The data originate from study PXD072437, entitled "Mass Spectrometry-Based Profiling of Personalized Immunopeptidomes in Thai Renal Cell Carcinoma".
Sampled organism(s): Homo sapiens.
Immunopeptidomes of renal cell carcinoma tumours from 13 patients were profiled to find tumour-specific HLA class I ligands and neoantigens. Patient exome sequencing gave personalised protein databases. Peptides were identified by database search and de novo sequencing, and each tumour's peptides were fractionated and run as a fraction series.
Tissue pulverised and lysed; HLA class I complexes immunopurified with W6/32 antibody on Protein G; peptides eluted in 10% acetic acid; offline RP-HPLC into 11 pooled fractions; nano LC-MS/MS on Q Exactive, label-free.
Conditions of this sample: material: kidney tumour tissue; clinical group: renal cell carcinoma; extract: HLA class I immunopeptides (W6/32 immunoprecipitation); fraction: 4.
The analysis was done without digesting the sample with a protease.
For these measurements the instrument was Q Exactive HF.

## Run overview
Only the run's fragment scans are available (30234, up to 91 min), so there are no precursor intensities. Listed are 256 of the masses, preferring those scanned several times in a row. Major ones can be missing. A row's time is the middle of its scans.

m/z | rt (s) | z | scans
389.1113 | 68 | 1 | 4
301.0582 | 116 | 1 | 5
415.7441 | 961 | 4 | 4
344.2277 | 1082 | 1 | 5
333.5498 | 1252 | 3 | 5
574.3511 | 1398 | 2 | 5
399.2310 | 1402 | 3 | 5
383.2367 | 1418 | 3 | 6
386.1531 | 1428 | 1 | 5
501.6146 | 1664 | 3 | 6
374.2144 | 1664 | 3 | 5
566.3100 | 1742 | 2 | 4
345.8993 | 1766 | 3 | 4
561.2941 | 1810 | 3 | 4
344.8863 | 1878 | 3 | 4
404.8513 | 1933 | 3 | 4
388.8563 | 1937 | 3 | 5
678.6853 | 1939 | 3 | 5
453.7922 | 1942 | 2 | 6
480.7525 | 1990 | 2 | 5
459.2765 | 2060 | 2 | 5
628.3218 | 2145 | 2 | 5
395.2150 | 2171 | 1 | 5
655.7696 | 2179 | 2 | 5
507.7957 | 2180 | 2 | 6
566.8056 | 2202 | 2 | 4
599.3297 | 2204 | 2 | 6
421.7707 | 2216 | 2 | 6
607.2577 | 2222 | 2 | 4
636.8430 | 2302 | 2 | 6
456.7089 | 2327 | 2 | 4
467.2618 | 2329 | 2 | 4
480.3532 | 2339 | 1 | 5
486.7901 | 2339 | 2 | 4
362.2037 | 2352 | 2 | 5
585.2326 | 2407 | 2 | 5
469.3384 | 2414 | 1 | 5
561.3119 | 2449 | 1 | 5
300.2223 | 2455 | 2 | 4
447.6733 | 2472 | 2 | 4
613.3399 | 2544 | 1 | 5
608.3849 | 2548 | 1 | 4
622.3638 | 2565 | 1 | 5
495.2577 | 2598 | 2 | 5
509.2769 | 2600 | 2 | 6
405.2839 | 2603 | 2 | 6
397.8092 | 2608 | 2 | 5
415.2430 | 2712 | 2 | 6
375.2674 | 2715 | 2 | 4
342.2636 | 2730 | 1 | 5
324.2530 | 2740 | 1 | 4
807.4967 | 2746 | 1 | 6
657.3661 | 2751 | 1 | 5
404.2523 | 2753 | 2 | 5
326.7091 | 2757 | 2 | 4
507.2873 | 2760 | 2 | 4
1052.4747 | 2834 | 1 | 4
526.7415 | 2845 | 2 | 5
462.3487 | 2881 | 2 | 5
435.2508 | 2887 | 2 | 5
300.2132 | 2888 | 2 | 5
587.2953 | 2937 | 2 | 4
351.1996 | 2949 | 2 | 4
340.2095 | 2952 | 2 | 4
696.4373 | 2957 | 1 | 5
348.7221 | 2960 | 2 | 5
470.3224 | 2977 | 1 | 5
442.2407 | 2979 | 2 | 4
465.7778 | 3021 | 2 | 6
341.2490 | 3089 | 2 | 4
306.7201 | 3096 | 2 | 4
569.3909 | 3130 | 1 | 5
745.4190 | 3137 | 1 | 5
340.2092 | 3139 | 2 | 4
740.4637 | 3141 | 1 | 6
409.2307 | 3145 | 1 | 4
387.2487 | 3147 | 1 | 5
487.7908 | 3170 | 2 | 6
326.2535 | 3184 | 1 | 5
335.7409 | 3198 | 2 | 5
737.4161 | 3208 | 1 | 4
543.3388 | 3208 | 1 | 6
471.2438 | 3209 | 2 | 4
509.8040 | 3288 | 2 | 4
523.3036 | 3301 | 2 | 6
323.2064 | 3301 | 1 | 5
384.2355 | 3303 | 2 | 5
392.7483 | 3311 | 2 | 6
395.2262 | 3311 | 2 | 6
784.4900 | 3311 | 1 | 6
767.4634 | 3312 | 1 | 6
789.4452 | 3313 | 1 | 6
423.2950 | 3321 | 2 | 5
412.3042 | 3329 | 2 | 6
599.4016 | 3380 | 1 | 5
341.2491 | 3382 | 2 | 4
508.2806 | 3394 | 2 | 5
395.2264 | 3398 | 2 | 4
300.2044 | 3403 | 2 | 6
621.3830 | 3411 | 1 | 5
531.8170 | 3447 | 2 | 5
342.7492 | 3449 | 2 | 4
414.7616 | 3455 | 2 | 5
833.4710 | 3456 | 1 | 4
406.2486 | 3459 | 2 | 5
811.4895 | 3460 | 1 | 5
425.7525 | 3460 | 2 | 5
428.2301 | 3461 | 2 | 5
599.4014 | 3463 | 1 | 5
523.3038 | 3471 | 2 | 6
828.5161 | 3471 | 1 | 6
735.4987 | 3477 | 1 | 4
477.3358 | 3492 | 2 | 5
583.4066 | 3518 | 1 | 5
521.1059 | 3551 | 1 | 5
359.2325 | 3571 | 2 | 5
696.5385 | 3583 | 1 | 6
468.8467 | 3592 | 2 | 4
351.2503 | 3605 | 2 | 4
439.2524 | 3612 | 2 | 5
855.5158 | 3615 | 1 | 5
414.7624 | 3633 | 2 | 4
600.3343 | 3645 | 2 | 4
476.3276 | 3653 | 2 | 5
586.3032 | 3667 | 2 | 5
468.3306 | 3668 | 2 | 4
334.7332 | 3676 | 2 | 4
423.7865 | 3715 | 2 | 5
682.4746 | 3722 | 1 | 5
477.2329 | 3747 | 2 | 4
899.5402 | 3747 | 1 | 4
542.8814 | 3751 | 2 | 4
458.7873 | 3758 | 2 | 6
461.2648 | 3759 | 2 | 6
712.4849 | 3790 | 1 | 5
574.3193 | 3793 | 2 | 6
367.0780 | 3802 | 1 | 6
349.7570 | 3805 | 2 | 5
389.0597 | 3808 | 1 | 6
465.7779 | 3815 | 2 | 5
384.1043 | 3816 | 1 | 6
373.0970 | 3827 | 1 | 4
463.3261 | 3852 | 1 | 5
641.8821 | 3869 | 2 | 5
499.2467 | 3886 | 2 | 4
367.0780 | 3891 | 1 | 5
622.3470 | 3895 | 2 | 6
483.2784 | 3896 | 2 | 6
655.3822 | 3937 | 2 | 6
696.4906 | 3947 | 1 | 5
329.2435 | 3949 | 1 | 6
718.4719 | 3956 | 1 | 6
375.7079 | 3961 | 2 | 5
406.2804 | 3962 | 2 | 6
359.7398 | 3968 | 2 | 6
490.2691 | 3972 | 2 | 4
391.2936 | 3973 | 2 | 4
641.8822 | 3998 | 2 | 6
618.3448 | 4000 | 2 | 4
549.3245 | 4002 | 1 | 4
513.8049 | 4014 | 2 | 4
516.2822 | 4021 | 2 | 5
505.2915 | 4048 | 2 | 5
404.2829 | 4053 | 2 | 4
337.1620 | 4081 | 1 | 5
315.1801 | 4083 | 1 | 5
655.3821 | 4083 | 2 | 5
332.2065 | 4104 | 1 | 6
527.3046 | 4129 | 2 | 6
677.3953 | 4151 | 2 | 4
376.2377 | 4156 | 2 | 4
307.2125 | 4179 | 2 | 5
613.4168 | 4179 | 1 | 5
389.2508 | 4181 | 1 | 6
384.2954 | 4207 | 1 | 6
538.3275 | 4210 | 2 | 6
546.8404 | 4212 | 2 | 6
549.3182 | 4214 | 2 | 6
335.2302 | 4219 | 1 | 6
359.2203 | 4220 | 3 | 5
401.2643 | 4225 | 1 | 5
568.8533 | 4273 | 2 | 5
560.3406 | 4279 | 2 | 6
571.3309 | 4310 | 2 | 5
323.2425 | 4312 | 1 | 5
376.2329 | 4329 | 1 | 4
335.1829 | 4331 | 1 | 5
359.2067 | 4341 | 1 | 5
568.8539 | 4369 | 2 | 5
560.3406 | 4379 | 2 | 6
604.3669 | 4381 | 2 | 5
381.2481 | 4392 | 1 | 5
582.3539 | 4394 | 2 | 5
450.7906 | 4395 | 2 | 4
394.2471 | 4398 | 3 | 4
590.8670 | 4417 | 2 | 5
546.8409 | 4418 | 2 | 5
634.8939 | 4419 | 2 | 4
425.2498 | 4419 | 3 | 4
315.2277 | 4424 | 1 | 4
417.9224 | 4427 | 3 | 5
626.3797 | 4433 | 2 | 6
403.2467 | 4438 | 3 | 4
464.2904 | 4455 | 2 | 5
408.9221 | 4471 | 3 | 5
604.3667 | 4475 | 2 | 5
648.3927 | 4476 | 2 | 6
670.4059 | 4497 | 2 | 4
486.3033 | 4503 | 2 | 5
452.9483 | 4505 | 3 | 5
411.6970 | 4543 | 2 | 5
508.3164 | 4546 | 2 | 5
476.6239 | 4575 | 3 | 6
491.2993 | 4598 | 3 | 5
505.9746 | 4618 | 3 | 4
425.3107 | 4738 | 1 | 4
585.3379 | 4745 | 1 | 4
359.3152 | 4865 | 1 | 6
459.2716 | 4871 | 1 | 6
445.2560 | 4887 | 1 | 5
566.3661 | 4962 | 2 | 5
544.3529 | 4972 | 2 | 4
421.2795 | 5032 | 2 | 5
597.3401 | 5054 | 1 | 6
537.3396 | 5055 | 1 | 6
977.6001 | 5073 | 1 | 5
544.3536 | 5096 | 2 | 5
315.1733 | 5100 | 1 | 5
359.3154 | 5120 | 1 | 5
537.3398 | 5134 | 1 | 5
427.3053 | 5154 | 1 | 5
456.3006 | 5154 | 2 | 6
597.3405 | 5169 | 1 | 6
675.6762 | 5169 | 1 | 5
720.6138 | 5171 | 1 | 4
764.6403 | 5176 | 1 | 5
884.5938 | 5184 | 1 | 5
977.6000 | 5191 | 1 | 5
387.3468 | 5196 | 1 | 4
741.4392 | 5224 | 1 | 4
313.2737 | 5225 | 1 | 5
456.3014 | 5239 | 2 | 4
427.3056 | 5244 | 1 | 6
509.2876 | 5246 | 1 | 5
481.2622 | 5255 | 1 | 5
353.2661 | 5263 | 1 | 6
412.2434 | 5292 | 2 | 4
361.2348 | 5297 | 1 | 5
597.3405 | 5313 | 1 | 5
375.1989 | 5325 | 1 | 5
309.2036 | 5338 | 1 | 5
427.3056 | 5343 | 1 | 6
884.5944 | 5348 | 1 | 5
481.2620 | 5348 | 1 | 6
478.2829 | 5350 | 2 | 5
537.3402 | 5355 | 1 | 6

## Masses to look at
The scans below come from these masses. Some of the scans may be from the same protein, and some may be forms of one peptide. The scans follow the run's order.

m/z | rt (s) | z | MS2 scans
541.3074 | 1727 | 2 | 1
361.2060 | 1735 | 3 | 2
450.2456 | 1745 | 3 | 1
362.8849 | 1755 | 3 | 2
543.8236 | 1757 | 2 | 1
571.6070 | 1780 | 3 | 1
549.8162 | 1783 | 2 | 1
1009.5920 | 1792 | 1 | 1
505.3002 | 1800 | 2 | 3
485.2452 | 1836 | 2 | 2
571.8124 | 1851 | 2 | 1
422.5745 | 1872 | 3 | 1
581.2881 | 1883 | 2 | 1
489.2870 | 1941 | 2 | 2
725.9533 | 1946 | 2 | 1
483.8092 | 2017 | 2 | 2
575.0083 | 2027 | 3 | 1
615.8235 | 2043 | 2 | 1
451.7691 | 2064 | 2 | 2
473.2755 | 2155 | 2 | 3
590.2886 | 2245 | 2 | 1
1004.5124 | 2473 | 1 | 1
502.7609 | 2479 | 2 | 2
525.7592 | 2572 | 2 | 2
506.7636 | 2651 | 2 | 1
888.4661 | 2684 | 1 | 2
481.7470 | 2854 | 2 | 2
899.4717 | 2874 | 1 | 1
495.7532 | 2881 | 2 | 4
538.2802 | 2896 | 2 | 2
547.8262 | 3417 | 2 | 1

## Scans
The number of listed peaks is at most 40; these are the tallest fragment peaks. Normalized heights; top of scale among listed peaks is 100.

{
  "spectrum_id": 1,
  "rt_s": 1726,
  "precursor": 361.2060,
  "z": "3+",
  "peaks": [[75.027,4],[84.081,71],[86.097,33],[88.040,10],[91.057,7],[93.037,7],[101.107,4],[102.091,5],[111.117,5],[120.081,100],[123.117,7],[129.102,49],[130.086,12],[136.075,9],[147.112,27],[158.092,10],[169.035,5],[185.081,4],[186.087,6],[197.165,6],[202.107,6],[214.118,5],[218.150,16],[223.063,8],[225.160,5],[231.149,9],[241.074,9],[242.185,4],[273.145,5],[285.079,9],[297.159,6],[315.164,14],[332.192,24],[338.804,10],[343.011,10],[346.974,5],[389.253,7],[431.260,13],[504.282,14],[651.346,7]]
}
Best match: KLFDFVNAK (prob. 99%)
Marked peaks:
  120.08 immonium F
  84.08 immonium K-NH3
  129.10 y1-H2O
  86.10 immonium L/I
  147.11 y1
  332.19 y3
  218.15 y2
  504.28 b4
  315.16 y3-NH3
  431.26 y4
  130.09 y1-NH3
  88.04 immonium D
  158.09 internal NA-CO
  389.25 b3
  651.35 b5
  186.09 internal NA
  225.16 b2-NH3
  214.12 internal VN
  101.11 a1
  242.19 b2

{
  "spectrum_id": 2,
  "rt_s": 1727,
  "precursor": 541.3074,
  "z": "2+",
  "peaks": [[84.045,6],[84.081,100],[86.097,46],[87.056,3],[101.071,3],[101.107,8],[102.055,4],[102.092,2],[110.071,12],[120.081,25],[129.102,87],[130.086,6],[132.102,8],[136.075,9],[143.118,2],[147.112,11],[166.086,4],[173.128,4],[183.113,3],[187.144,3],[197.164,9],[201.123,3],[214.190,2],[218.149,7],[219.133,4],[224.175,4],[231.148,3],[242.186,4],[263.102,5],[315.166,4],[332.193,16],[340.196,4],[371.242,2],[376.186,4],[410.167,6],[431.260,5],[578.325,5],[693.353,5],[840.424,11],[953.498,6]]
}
The same neutral mass as scan 1, in a different charge state and at about the same time. The peaks in common include scan 1's b2, y1, y2, y3 and y4.
Best match: KLFDFVNAK (prob. 99%)
Marked peaks:
  84.08 immonium K-NH3
  129.10 y1-H2O
  86.10 immonium L/I
  120.08 immonium F
  332.19 y3
  840.42 y7
  147.11 y1
  101.11 a1
  218.15 y2
  410.17 internal FDF
  130.09 y1-NH3
  953.50 y8
  693.35 y6
  431.26 y4
  578.33 y5
  242.19 b2
  315.17 y3-NH3
  224.18 b2-H2O
  376.19 internal LFD
  87.06 immonium N
  201.12 y2-NH3
  371.24 b3-H2O
  214.19 a2

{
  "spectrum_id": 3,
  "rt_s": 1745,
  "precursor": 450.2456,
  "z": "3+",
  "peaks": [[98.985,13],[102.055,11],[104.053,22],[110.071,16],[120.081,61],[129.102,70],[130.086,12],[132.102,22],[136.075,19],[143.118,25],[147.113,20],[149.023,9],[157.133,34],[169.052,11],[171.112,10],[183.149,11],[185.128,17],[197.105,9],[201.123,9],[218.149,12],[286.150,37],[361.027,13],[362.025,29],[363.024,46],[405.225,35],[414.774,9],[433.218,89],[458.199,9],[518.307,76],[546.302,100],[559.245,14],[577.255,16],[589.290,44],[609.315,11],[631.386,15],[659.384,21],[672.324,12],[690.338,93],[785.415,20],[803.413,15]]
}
Best match: REFLLTGREDL (prob. 99%)
Marked peaks:
  546.30 b4
  690.34 y6
  433.22 b3
  518.31 a4
  120.08 immonium F
  589.29 y5
  286.15 b2
  405.23 a3
  132.10 y1
  659.38 b5
  785.42 y7-H2O
  803.41 y7
  631.39 a5
  672.32 y6-H2O
  609.32 b10++
  102.06 immonium E
  458.20 internal GRED

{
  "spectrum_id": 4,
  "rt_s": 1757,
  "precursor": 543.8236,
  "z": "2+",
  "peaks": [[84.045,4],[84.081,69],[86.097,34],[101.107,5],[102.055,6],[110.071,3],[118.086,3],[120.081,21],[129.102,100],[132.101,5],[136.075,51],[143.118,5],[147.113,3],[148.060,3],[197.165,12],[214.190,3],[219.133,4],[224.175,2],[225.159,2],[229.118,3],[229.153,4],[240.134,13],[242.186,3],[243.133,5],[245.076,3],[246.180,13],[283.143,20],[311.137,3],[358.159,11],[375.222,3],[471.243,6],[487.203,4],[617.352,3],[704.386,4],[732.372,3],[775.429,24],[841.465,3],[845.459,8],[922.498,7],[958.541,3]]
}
Best match: KILDELEKV (prob. 99%)
Marked peaks:
  84.08 immonium K-NH3
  86.10 immonium L/I
  246.18 y2
  845.46 y7
  102.06 immonium E
  101.11 a1
  84.05 immonium E-H2O
  229.15 y2-NH3
  242.19 b2
  841.47 b7
  214.19 a2
  375.22 y3
  958.54 y8
  617.35 y5
  118.09 y1
  732.37 y6
  225.16 b2-NH3
  224.18 b2-H2O

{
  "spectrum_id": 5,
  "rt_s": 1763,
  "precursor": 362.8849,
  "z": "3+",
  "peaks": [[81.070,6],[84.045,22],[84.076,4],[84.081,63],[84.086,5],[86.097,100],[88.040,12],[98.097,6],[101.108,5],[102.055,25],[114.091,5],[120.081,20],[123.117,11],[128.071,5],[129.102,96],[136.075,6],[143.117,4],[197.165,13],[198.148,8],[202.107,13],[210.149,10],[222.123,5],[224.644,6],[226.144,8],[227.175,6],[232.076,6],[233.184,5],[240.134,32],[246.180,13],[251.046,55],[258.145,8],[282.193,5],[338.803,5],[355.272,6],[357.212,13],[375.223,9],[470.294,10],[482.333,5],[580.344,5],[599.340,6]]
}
Best match: KILDELEKV (prob. 99%)
Marked peaks:
  86.10 immonium L/I
  84.08 immonium K-NH3
  102.06 immonium E
  84.05 immonium E-H2O
  246.18 y2
  357.21 p-NH3+++
  88.04 immonium D
  470.29 b4
  375.22 y3
  599.34 b5
  355.27 b3
  101.11 a1

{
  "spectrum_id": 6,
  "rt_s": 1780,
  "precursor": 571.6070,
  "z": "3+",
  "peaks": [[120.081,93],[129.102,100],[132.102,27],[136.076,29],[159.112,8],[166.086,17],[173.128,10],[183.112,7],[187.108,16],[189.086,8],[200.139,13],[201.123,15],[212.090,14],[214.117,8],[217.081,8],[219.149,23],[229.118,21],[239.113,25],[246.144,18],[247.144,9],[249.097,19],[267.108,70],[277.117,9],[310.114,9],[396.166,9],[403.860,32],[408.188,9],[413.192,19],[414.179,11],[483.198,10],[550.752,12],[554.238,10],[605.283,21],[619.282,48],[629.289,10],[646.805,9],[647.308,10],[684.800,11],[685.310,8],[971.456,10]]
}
Best match: HEFSAKDIDGHMVNL (prob. 99%)
Marked peaks:
  120.08 immonium F
  267.11 b2
  619.28 b11++
  132.10 y1
  239.11 a2
  229.12 y2-NH3
  249.10 b2-H2O
  246.14 y2
  200.14 internal AK
  550.75 b10++
  684.80 b12++
  414.18 b3
  483.20 b4-H2O
  554.24 b5-H2O
  408.19 b7++
  396.17 b3-H2O
  277.12 internal EF
  310.11 internal DGH
  214.12 internal VN

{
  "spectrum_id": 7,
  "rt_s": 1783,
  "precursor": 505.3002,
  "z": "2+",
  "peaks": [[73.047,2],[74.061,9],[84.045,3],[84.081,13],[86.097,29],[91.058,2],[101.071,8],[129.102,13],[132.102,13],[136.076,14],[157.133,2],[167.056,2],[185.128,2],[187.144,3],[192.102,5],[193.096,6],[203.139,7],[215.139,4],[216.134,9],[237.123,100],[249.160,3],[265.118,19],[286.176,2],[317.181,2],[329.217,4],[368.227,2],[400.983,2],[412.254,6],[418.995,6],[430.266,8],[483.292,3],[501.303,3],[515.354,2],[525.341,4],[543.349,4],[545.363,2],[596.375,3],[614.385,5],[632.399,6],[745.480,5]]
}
Best match: TYISKTIAL (prob. 95%)
Marked peaks:
  237.12 a2
  86.10 immonium L/I
  265.12 b2
  136.08 immonium Y
  84.08 immonium K-NH3
  132.10 y1
  74.06 a1
  216.13 internal SK
  430.27 internal ISKT
  203.14 y2
  632.40 y6
  614.39 y6-H2O
  745.48 y7
  215.14 internal TI
  329.22 internal ISK
  187.14 internal TI-CO
  545.36 y5
  317.18 internal SKT
  185.13 y2-H2O
  286.18 internal TIA

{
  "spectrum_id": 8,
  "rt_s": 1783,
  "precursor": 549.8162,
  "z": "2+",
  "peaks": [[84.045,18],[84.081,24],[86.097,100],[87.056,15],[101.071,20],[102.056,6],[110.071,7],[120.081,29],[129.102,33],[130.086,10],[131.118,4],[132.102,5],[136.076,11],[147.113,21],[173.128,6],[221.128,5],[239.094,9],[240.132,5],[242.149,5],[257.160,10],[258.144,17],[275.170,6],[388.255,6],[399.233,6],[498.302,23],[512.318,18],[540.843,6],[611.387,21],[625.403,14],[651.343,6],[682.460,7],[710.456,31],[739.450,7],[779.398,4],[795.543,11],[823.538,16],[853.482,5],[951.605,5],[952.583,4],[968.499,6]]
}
Best match: RELLLNNNL (prob. 99%)
Marked peaks:
  86.10 immonium L/I
  512.32 b4
  84.05 immonium E-H2O
  87.06 immonium N
  625.40 b5
  739.45 b6
  399.23 b3
  102.06 immonium E
  132.10 y1
  853.48 b7

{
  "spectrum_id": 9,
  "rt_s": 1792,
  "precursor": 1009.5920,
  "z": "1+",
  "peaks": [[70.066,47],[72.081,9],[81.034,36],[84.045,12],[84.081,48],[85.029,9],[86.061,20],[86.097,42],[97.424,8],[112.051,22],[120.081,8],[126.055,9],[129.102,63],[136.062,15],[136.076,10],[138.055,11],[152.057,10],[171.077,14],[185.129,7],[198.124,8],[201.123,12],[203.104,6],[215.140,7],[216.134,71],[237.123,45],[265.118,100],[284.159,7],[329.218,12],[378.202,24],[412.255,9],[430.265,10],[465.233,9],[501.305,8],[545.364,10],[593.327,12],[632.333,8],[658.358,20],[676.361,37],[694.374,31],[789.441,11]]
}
Best match: TYISKTIAL (prob. 99%)
Marked peaks:
  265.12 b2
  84.08 immonium K-NH3
  237.12 a2
  86.10 immonium L/I
  676.36 b6-H2O
  694.37 b6
  378.20 b3
  329.22 internal ISK
  593.33 b5
  789.44 b7-H2O
  545.36 y5
  136.08 immonium Y
  430.27 internal ISKT
  465.23 b4
  185.13 y2-H2O

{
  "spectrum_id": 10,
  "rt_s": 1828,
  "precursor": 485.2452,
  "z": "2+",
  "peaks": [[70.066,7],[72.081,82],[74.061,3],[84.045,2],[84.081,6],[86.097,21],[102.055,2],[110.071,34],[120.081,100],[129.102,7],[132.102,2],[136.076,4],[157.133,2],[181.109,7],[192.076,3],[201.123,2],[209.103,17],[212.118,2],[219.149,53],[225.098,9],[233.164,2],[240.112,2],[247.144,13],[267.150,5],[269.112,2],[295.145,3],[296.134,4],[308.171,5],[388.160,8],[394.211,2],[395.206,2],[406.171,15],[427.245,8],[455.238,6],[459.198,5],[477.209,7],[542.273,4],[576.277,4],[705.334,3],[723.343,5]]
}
Best match: VFFVAHSY (prob. 99%)
Marked peaks:
  120.08 immonium F
  72.08 immonium V
  219.15 a2
  110.07 immonium H
  209.10 internal AH
  406.17 y3
  247.14 b2
  225.10 internal HS
  388.16 y3-H2O
  477.21 y4
  181.11 internal AH-CO
  455.24 internal FVAH
  723.34 y6
  308.17 internal VAH
  459.20 y4-H2O
  267.15 internal FF-CO
  296.13 internal AHS
  136.08 immonium Y
  576.28 y5
  705.33 y6-H2O
  295.15 internal FF
  395.21 internal VAHS
  269.11 y2
  394.21 b3

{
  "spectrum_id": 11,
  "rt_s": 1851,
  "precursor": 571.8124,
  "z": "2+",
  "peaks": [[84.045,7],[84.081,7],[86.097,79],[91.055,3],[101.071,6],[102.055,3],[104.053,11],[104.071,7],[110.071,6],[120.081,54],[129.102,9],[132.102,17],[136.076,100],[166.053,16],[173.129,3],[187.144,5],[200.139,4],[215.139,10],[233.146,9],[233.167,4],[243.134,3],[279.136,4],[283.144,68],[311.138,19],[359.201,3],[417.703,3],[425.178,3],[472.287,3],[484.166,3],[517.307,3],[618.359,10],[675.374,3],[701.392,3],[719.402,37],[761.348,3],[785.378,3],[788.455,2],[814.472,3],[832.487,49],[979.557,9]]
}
Best match: YFLTTRQTL (prob. 99%)
Marked peaks:
  136.08 immonium Y
  86.10 immonium L/I
  283.14 a2
  120.08 immonium F
  832.49 y7
  719.40 y6
  311.14 b2
  132.10 y1
  215.14 y2-H2O
  618.36 y5
  233.15 y2
  979.56 y8
  84.05 immonium Q-NH3
  101.07 immonium Q
  472.29 internal LTTR
  701.39 y6-H2O
  359.20 internal TTR
  814.47 y7-H2O
  517.31 y4

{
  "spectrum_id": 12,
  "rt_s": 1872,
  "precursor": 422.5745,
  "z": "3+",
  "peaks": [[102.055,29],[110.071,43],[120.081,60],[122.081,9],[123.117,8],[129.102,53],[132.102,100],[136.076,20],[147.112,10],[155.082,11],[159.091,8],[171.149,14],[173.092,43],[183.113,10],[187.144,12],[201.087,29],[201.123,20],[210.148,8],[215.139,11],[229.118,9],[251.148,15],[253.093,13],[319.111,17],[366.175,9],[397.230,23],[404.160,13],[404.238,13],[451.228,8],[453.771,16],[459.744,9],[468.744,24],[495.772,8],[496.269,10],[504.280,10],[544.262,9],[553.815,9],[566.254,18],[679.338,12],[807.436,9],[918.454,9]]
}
Best match: AELHDLKEVVL (prob. 99%)
Marked peaks:
  132.10 y1
  173.09 a2
  110.07 immonium H
  201.09 b2
  102.06 immonium E
  468.74 b8++
  566.25 b5
  679.34 b6
  366.18 internal LHD
  918.45 b8-H2O
  459.74 b8-H2O++
  807.44 b7
  451.23 b4

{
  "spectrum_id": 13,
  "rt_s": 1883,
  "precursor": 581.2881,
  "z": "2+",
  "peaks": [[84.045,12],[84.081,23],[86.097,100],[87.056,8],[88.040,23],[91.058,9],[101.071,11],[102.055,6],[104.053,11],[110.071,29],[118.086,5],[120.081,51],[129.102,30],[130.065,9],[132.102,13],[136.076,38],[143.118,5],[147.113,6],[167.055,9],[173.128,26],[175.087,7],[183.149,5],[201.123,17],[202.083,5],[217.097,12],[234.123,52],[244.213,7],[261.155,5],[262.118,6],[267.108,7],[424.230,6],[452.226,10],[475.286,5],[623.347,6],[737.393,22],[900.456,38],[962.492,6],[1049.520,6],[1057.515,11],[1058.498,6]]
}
Best match: NFYNYRTAL (prob. 98%)
Marked peaks:
  86.10 immonium L/I
  234.12 a2
  120.08 immonium F
  136.08 immonium Y
  900.46 y7
  737.39 y6
  132.10 y1
  87.06 a1
  262.12 b2
  623.35 y5

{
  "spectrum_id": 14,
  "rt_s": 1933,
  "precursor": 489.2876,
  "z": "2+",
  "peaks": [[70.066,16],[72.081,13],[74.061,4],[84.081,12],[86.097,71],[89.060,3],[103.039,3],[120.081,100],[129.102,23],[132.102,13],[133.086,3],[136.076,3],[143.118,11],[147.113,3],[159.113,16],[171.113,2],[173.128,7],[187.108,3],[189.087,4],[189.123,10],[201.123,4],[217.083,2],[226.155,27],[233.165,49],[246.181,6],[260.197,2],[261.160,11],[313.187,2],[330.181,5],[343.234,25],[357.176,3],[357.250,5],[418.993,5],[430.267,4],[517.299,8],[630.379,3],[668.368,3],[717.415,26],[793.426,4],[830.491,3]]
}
Best match: FLSISSPKV (prob. 99%)
Marked peaks:
  120.08 immonium F
  86.10 immonium L/I
  233.17 a2
  226.16 internal PK
  717.42 y7
  343.23 y3
  70.07 immonium P
  72.08 immonium V
  84.08 immonium K-NH3
  261.16 b2
  517.30 y5
  173.13 internal LS-CO
  246.18 y2
  330.18 b3-H2O
  201.12 internal LS
  430.27 y4
  830.49 y8
  630.38 y6
  313.19 internal SPK

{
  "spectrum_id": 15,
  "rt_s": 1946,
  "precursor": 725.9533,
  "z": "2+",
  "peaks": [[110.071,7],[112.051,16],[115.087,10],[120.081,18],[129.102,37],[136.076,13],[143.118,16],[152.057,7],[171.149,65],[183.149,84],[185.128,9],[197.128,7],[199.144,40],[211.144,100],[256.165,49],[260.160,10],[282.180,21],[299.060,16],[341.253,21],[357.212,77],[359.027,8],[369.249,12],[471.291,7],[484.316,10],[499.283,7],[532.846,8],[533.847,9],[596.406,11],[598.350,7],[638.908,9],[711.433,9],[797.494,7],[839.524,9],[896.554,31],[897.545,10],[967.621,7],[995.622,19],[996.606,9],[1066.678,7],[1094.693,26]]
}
Best match: VVGIKVDKGVVPLAG (prob. 99%)
Marked peaks:
  211.14 internal PL
  183.15 internal PL-CO
  357.21 y4
  171.15 a2
  256.17 b3
  199.14 b2
  896.55 b9
  1094.69 b11
  341.25 a4
  282.18 internal PLA
  995.62 b10
  369.25 b4
  596.41 b6
  260.16 y3
  185.13 internal LA
  711.43 b7
  197.13 internal VP
  471.29 internal KVDK
  967.62 a10

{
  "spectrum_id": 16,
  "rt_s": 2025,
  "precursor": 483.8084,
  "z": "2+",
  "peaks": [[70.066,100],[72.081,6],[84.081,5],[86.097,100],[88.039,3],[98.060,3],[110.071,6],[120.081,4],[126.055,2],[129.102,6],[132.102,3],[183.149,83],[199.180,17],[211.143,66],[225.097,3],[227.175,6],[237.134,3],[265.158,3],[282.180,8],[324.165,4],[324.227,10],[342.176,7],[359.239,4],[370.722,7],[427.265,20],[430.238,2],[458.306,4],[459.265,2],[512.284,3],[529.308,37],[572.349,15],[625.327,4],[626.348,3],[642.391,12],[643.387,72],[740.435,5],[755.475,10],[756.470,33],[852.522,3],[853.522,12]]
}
Best match: LPIANVARI (prob. 99%)
Marked peaks:
  70.07 immonium P
  86.10 immonium L/I
  183.15 a2
  643.39 y6
  211.14 b2
  756.47 y7
  427.27 y8++
  572.35 y5
  853.52 y8
  324.23 b3
  282.18 internal PIA
  72.08 immonium V
  359.24 y3
  458.31 y4
  132.10 y1

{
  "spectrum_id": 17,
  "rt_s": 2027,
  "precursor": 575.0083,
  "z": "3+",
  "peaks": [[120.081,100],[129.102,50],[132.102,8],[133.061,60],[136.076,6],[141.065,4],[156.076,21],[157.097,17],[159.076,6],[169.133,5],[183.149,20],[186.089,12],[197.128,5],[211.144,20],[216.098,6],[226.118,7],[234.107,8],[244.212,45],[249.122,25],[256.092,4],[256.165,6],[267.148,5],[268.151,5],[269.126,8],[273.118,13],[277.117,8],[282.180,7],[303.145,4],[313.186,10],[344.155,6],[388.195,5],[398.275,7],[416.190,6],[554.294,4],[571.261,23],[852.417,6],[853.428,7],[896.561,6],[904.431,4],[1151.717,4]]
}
Best match: GVVGIKVDKGVVPLAGTN (prob. 90%)
Marked peaks:
  133.06 y1
  129.10 a2
  157.10 b2
  273.12 y3-H2O
  313.19 b4
  234.11 y2
  398.28 internal VGIK
  282.18 internal PLA
  896.56 b9
  216.10 y2-H2O
  256.17 b3
  344.16 y4-H2O
  1151.72 b12
  554.29 y6-H2O

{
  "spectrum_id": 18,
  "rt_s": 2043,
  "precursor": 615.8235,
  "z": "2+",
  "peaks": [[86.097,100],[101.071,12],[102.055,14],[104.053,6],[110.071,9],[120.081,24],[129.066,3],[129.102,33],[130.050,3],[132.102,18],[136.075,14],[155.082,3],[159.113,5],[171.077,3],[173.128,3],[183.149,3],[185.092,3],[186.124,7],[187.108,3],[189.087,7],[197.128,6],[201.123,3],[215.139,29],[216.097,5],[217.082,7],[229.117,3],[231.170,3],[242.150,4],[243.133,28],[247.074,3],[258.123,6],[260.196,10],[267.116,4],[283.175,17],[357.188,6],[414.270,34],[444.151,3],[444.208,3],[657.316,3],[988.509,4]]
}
Best match: IEMDSQLPGKL (prob. 90%)
Marked peaks:
  86.10 immonium L/I
  414.27 y4
  215.14 a2
  243.13 b2
  132.10 y1
  283.18 internal PGK
  102.06 immonium E
  101.07 immonium Q
  260.20 y2
  186.12 internal GK
  104.05 immonium M
  216.10 internal SQ
  988.51 y9
  242.15 internal QL
  444.21 internal DSQL
  247.07 internal MD
  155.08 internal PG

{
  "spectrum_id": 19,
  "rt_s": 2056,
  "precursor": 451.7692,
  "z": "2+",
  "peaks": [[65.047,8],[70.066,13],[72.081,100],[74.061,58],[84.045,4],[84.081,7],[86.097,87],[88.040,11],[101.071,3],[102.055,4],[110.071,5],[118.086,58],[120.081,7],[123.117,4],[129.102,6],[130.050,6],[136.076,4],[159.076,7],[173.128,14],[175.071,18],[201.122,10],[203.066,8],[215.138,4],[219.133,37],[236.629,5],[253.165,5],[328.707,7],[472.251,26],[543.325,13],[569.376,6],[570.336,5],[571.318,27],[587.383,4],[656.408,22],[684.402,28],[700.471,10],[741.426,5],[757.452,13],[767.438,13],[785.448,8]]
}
Best match: DSLRVLTV (prob. 98%)
Marked peaks:
  72.08 immonium V
  86.10 immonium L/I
  118.09 y1
  74.06 immonium T
  219.13 y2
  684.40 b6
  571.32 b5
  472.25 b4
  656.41 a6
  175.07 a2
  767.44 b7-H2O
  543.33 a5
  757.45 a7
  88.04 a1
  700.47 y6
  201.12 y2-H2O
  785.45 b7
  203.07 b2
  569.38 y5-H2O
  236.63 b4++
  587.38 y5
  215.14 internal LT

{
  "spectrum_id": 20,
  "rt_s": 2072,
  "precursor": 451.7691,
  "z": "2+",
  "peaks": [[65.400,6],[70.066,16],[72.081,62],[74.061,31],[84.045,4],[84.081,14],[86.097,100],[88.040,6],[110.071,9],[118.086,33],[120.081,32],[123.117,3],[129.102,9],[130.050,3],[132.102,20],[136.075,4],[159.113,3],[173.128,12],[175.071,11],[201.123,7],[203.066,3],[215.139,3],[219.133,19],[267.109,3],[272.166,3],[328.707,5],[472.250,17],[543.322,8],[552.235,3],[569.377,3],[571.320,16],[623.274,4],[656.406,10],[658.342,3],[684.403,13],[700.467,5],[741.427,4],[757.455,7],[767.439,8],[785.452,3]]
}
Same precursor as scan 19 and at about the same time. The peaks in common include that scan's b2, b4, b5, b6, b7, y1, y2 and y6.
Best match: DSLRVLTV (prob. 95%)
Marked peaks:
  86.10 immonium L/I
  72.08 immonium V
  118.09 y1
  74.06 immonium T
  219.13 y2
  472.25 b4
  571.32 b5
  684.40 b6
  175.07 a2
  656.41 a6
  767.44 b7-H2O
  543.32 a5
  201.12 y2-H2O
  757.46 a7
  88.04 a1
  700.47 y6
  203.07 b2
  215.14 internal LT
  785.45 b7
  569.38 y5-H2O

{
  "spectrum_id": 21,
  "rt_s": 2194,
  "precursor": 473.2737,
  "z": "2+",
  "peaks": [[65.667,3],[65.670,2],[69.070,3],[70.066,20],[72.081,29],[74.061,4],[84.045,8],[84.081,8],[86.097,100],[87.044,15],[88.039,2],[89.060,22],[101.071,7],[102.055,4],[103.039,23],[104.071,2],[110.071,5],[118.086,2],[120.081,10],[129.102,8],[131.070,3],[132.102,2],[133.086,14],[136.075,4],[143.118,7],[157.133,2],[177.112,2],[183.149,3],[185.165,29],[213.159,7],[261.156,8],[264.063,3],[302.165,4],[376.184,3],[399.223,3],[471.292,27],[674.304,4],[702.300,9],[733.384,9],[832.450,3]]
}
Best match: IVFDPLGGK (prob. 95%)
Marked peaks:
  86.10 immonium L/I
  72.08 immonium V
  185.17 a2
  471.29 y5
  70.07 immonium P
  120.08 immonium F
  733.38 y7
  129.10 y1-H2O
  261.16 y3
  84.08 immonium K-NH3
  213.16 b2
  832.45 y8
  88.04 immonium D

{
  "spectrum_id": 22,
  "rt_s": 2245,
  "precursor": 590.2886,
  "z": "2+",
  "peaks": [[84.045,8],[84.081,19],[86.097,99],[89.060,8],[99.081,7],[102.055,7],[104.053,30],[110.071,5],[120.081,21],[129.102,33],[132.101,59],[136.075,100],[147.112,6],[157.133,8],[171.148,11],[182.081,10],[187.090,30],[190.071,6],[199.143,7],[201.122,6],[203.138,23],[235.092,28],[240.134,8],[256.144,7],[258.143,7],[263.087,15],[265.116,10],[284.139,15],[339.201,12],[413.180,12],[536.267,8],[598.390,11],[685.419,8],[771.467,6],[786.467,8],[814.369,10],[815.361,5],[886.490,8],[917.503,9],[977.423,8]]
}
Best match: KEPWESGYAL (prob. 90%)
Marked peaks:
  136.08 immonium Y
  86.10 immonium L/I
  132.10 y1
  203.14 y2
  84.08 immonium K-NH3
  284.14 internal PW
  413.18 internal EPW
  814.37 b7
  84.05 immonium E-H2O
  240.13 b2-H2O
  977.42 b8
  256.14 internal PW-CO
  258.14 b2
  102.06 immonium E

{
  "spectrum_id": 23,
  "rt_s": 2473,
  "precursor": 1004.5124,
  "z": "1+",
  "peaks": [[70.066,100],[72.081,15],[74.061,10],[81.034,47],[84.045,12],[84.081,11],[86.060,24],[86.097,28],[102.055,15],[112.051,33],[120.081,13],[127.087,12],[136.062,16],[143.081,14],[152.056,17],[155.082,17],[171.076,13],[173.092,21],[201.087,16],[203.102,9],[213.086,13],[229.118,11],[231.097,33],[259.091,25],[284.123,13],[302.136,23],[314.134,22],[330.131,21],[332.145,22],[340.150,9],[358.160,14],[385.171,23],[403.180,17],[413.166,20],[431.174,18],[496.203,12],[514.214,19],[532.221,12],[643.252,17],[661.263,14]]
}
Best match: TETAEEVLL (prob. 99%)
Marked peaks:
  231.10 b2
  86.10 immonium L/I
  385.17 b4-H2O
  332.15 b3
  514.21 b5-H2O
  431.17 internal ETAE
  403.18 b4
  643.25 b6-H2O
  102.06 immonium E
  72.08 immonium V
  661.26 b6
  358.16 internal EEV
  532.22 b5
  84.05 immonium E-H2O
  74.06 a1
  203.10 a2
  340.15 internal EEV-H2O

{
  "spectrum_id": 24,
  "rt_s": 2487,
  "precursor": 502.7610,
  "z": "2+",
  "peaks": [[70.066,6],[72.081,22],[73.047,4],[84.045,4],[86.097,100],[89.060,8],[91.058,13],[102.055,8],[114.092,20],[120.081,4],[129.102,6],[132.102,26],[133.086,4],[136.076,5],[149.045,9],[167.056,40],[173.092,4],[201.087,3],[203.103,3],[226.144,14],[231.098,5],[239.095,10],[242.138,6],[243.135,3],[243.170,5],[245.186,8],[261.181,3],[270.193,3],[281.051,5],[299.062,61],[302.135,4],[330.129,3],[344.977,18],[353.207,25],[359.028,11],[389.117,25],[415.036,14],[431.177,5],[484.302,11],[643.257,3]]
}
Best match: TETAEEVLL (prob. 90%)
Marked peaks:
  86.10 immonium L/I
  132.10 y1
  72.08 immonium V
  114.09 y1-H2O
  245.19 y2
  102.06 immonium E
  431.18 internal ETAE
  231.10 b2
  84.05 immonium E-H2O
  302.14 internal ETA
  643.26 b6-H2O
  330.13 internal AEE
  203.10 a2

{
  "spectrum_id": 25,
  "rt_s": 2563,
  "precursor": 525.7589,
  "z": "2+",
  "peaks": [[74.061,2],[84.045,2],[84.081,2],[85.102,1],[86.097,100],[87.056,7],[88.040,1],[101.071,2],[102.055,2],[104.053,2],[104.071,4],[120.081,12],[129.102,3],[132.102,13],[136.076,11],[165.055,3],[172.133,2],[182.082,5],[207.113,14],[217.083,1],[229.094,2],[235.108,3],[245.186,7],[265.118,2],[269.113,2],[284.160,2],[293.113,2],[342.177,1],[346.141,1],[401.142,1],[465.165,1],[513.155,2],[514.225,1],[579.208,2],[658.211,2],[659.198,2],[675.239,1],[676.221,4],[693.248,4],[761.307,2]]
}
Best match: YEGDNNILL (prob. 99%)
Marked peaks:
  86.10 immonium L/I
  132.10 y1
  136.08 immonium Y
  87.06 immonium N
  245.19 y2
  693.25 b6
  676.22 b6-NH3
  265.12 a2
  84.05 immonium E-H2O
  579.21 b5
  102.06 immonium E
  293.11 b2
  229.09 internal NN
  401.14 internal GDNN
  342.18 internal NNI
  465.17 b4
  88.04 immonium D
  675.24 b6-H2O

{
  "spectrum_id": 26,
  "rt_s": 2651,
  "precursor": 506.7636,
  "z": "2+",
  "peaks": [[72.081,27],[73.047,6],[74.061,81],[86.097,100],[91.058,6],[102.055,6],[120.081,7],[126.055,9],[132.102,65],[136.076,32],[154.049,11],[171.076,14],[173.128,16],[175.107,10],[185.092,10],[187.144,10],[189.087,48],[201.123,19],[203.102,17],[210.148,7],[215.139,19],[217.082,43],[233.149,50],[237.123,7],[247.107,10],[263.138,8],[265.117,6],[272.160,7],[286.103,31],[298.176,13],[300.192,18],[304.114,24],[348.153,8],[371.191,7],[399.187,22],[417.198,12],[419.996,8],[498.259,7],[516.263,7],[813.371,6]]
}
Best match: SESLVYTTL (prob. 99%)
Marked peaks:
  86.10 immonium L/I
  74.06 immonium T
  132.10 y1
  233.15 y2
  189.09 a2
  217.08 b2
  136.08 immonium Y
  286.10 b3-H2O
  72.08 immonium V
  304.11 b3
  399.19 b4-H2O
  201.12 internal SL
  215.14 y2-H2O
  300.19 internal SLV
  203.10 internal TT
  173.13 internal SL-CO
  417.20 b4
  247.11 internal YT-H2O
  185.09 internal TT-H2O
  175.11 internal TT-CO
  263.14 internal VY
  516.26 b5
  237.12 internal YT-CO
  265.12 internal YT
  102.06 immonium E

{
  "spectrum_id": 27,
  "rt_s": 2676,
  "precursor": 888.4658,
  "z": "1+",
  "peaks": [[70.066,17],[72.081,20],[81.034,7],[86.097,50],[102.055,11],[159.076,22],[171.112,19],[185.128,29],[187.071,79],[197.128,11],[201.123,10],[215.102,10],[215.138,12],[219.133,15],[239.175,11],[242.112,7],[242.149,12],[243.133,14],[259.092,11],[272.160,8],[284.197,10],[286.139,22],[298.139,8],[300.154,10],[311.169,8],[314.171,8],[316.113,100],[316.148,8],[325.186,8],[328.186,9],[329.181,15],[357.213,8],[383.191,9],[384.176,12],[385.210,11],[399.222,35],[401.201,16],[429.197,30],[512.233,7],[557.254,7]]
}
Best match: GEEILGASL (prob. 85%); or another sequence or form (prob. 15%)
Marked peaks:
  316.11 b3
  187.07 b2
  86.10 immonium L/I
  429.20 b4
  159.08 a2
  171.11 internal LG
  401.20 a4
  219.13 y2
  329.18 y4-H2O
  243.13 internal EI
  215.14 internal EI-CO
  242.15 internal LGA
  102.06 immonium E
  259.09 internal EE
  284.20 internal ILG
  201.12 y2-H2O
  272.16 y3-H2O

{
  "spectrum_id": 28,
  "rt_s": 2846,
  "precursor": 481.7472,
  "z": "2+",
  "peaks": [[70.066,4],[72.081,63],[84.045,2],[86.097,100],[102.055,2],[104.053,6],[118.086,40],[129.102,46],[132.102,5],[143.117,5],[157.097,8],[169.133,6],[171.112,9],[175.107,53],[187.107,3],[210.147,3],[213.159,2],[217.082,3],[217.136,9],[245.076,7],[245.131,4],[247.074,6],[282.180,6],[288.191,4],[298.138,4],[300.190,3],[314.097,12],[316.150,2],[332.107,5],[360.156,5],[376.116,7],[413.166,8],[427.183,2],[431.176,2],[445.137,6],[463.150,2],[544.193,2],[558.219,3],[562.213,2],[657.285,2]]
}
Best match: IMDESVLGV (prob. 98%)
Marked peaks:
  86.10 immonium L/I
  72.08 immonium V
  175.11 y2
  118.09 y1
  314.10 internal DES-H2O
  217.14 a2
  171.11 internal LG
  157.10 y2-H2O
  376.12 internal MDE
  245.08 internal DE
  282.18 internal SVL-H2O
  104.05 immonium M
  247.07 internal MD
  360.16 b3
  332.11 internal DES
  143.12 internal LG-CO
  298.14 internal ESV-H2O
  245.13 b2
  288.19 y3
  558.22 b5-H2O
  300.19 internal SVL
  187.11 internal SV
  217.08 internal ES
  431.18 internal DESV
  213.16 internal VL
  102.06 immonium E
  84.05 immonium E-H2O
  316.15 internal ESV
  463.15 internal MDES
  657.29 b6-H2O

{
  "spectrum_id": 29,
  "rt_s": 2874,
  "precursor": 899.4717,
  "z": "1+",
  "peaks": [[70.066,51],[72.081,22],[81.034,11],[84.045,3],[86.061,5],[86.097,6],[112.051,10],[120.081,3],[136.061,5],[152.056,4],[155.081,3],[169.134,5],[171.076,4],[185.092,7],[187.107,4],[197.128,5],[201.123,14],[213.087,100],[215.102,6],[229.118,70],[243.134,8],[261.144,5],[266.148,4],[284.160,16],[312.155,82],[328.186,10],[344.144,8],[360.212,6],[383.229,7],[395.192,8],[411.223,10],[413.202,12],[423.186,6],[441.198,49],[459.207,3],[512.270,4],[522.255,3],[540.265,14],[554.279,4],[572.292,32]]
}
Best match: VEVPDVEL (prob. 99%)
Marked peaks:
  312.16 internal VPD
  229.12 b2
  70.07 immonium P
  441.20 internal EVPD
  572.29 y5
  72.08 immonium V
  201.12 a2
  540.27 b5
  411.22 internal VPDV
  328.19 b3
  243.13 y2-H2O
  344.14 internal DVE
  86.10 immonium L/I
  360.21 y3
  261.14 y2
  554.28 y5-H2O
  512.27 a5
  522.26 b5-H2O
  84.05 immonium E-H2O

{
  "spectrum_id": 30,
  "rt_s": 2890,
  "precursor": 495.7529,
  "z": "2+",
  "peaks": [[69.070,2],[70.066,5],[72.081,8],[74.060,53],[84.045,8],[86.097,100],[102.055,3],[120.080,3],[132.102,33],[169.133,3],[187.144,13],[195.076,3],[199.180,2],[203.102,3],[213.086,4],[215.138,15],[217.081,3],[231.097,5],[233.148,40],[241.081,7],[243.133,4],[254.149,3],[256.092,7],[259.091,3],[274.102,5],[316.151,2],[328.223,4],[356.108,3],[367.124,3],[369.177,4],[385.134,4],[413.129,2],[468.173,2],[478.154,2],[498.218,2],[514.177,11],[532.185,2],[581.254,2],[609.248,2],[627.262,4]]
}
Best match: EEDGTIITL (prob. 99%)
Marked peaks:
  86.10 immonium L/I
  74.06 immonium T
  233.15 y2
  132.10 y1
  215.14 y2-H2O
  514.18 b5-H2O
  84.05 immonium E-H2O
  256.09 internal DGT-H2O
  241.08 b2-H2O
  231.10 a2
  274.10 internal DGT
  627.26 b6-H2O
  328.22 y3-H2O
  102.06 a1
  259.09 b2
  356.11 b3-H2O
  532.19 b5
  413.13 b4-H2O

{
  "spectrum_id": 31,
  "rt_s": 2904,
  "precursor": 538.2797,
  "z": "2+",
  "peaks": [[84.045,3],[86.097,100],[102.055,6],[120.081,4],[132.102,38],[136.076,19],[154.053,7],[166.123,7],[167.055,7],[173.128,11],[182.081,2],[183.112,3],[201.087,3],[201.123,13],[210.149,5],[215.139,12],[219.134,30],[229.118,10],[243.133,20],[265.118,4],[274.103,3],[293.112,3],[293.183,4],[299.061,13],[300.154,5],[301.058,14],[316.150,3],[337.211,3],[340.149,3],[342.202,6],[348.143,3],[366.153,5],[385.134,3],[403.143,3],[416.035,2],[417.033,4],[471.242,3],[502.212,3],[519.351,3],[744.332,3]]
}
Best match: IEVEASDLSL (prob. 98%)
Marked peaks:
  86.10 immonium L/I
  132.10 y1
  219.13 y2
  243.13 b2
  201.12 y2-H2O
  215.14 a2
  229.12 internal EV
  342.20 b3
  102.06 immonium E
  300.15 internal VEA
  471.24 b4
  84.05 immonium E-H2O
  201.09 internal EA
  274.10 internal ASD
  316.15 internal SDL
  403.14 internal EASD

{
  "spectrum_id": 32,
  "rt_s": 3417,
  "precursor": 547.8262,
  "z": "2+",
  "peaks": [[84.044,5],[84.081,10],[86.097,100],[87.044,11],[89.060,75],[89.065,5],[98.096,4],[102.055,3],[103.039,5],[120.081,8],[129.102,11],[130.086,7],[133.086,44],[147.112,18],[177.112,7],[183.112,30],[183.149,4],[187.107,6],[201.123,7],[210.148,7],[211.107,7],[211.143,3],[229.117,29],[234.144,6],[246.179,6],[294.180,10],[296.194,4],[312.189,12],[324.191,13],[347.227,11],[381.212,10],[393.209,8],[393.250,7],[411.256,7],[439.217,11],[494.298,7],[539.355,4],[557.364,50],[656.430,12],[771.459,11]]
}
Best match: (pyro)-QVLDVPLTVK (prob. 99%)
Marked peaks:
  86.10 immonium L/I
  557.36 y5
  183.11 a2
  229.12 internal LD
  147.11 y1
  324.19 b3
  656.43 y6
  312.19 internal PLT
  347.23 y3
  129.10 y1-H2O
  771.46 y7
  439.22 b4
  84.08 immonium K-NH3
  294.18 internal PLT-H2O
  201.12 internal TV
  411.26 internal VPLT
  211.11 b2
  130.09 y1-NH3
  246.18 y2
  84.04 a1
  183.15 internal PL-CO
  296.19 a3
  539.36 y5-H2O
  211.14 internal PL

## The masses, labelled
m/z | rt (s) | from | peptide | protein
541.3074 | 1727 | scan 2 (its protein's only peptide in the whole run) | KLFDFVNAK | SSRP1 (rests on one peptide)
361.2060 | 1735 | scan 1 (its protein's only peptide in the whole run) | KLFDFVNAK | SSRP1 (rests on one peptide)
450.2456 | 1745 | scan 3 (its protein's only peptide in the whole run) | REFLLTGREDL | IPO4 (rests on one peptide)
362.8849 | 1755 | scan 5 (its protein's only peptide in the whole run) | KILDELEKV | GDAP1 (rests on one peptide)
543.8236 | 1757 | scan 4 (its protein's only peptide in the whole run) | KILDELEKV | GDAP1 (rests on one peptide)
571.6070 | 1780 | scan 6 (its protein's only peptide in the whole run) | HEFSAKDIDGHMVNL | GPX4 (rests on one peptide)
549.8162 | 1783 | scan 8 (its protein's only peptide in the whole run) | RELLLNNNL | CNOT6L (rests on one peptide)
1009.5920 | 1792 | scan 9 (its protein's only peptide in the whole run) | TYISKTIAL | EXOC3L2 (rests on one peptide)
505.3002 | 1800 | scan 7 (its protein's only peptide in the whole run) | TYISKTIAL | EXOC3L2 (rests on one peptide)
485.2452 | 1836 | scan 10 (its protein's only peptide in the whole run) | VFFVAHSY | ARB2A (rests on one peptide)
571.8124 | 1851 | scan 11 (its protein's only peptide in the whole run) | YFLTTRQTL | KCTD5 (rests on one peptide)
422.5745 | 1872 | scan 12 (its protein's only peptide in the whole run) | AELHDLKEVVL | PALD1 (rests on one peptide)
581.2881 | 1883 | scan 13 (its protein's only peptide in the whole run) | NFYNYRTAL | RASGEF1B (rests on one peptide)
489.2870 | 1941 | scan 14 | FLSISSPKV | AHNAK
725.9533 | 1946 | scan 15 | VVGIKVDKGVVPLAG | ALDOA (or a close relative)
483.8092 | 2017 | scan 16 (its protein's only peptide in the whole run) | LPIANVARI | NFYB (rests on one peptide)
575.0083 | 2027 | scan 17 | GVVGIKVDKGVVPLAGTN | ALDOA
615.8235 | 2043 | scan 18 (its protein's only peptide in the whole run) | IEMDSQLPGKL | ANKFY1 (rests on one peptide)
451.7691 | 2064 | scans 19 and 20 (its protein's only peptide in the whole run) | DSLRVLTV | WDFY3 (rests on one peptide)
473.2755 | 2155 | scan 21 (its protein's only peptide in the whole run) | IVFDPLGGK | DAGLB (rests on one peptide)
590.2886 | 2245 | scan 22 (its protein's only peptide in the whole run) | KEPWESGYAL | SBNO2 (rests on one peptide)
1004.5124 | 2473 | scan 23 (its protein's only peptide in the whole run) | TETAEEVLL | RIPOR1 (rests on one peptide)
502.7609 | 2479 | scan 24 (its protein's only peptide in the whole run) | TETAEEVLL | RIPOR1 (rests on one peptide)
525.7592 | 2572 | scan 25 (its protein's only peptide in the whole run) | YEGDNNILL | ACOX3 (rests on one peptide)
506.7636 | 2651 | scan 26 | SESLVYTTL | SF3B3
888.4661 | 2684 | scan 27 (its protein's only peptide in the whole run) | GEEILGASL | LARS1 (rests on one peptide)
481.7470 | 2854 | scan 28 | IMDESVLGV | STAG2
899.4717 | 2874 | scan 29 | VEVPDVEL | AHNAK
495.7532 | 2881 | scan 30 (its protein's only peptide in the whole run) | EEDGTIITL | PARD6B (rests on one peptide)
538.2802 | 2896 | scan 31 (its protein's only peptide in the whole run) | IEVEASDLSL | DCAF8 (rests on one peptide)
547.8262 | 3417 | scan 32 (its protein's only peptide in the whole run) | (pyro)-QVLDVPLTVK | DUS3L (rests on one peptide)

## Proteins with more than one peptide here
- Scans 14 and 29: 2 peptides of Neuroblast differentiation-associated protein AHNAK (AHNAK, Q09666). These scans cover residues 1891-1898 and 3407-3415 of its 5890 residues.
- Scans 15 and 17: 2 peptides of Fructose-bisphosphate aldolase A (ALDOA, P04075). These scans cover residues 103-120 of its 364 residues. 1 of the peptides could also come from a close relative.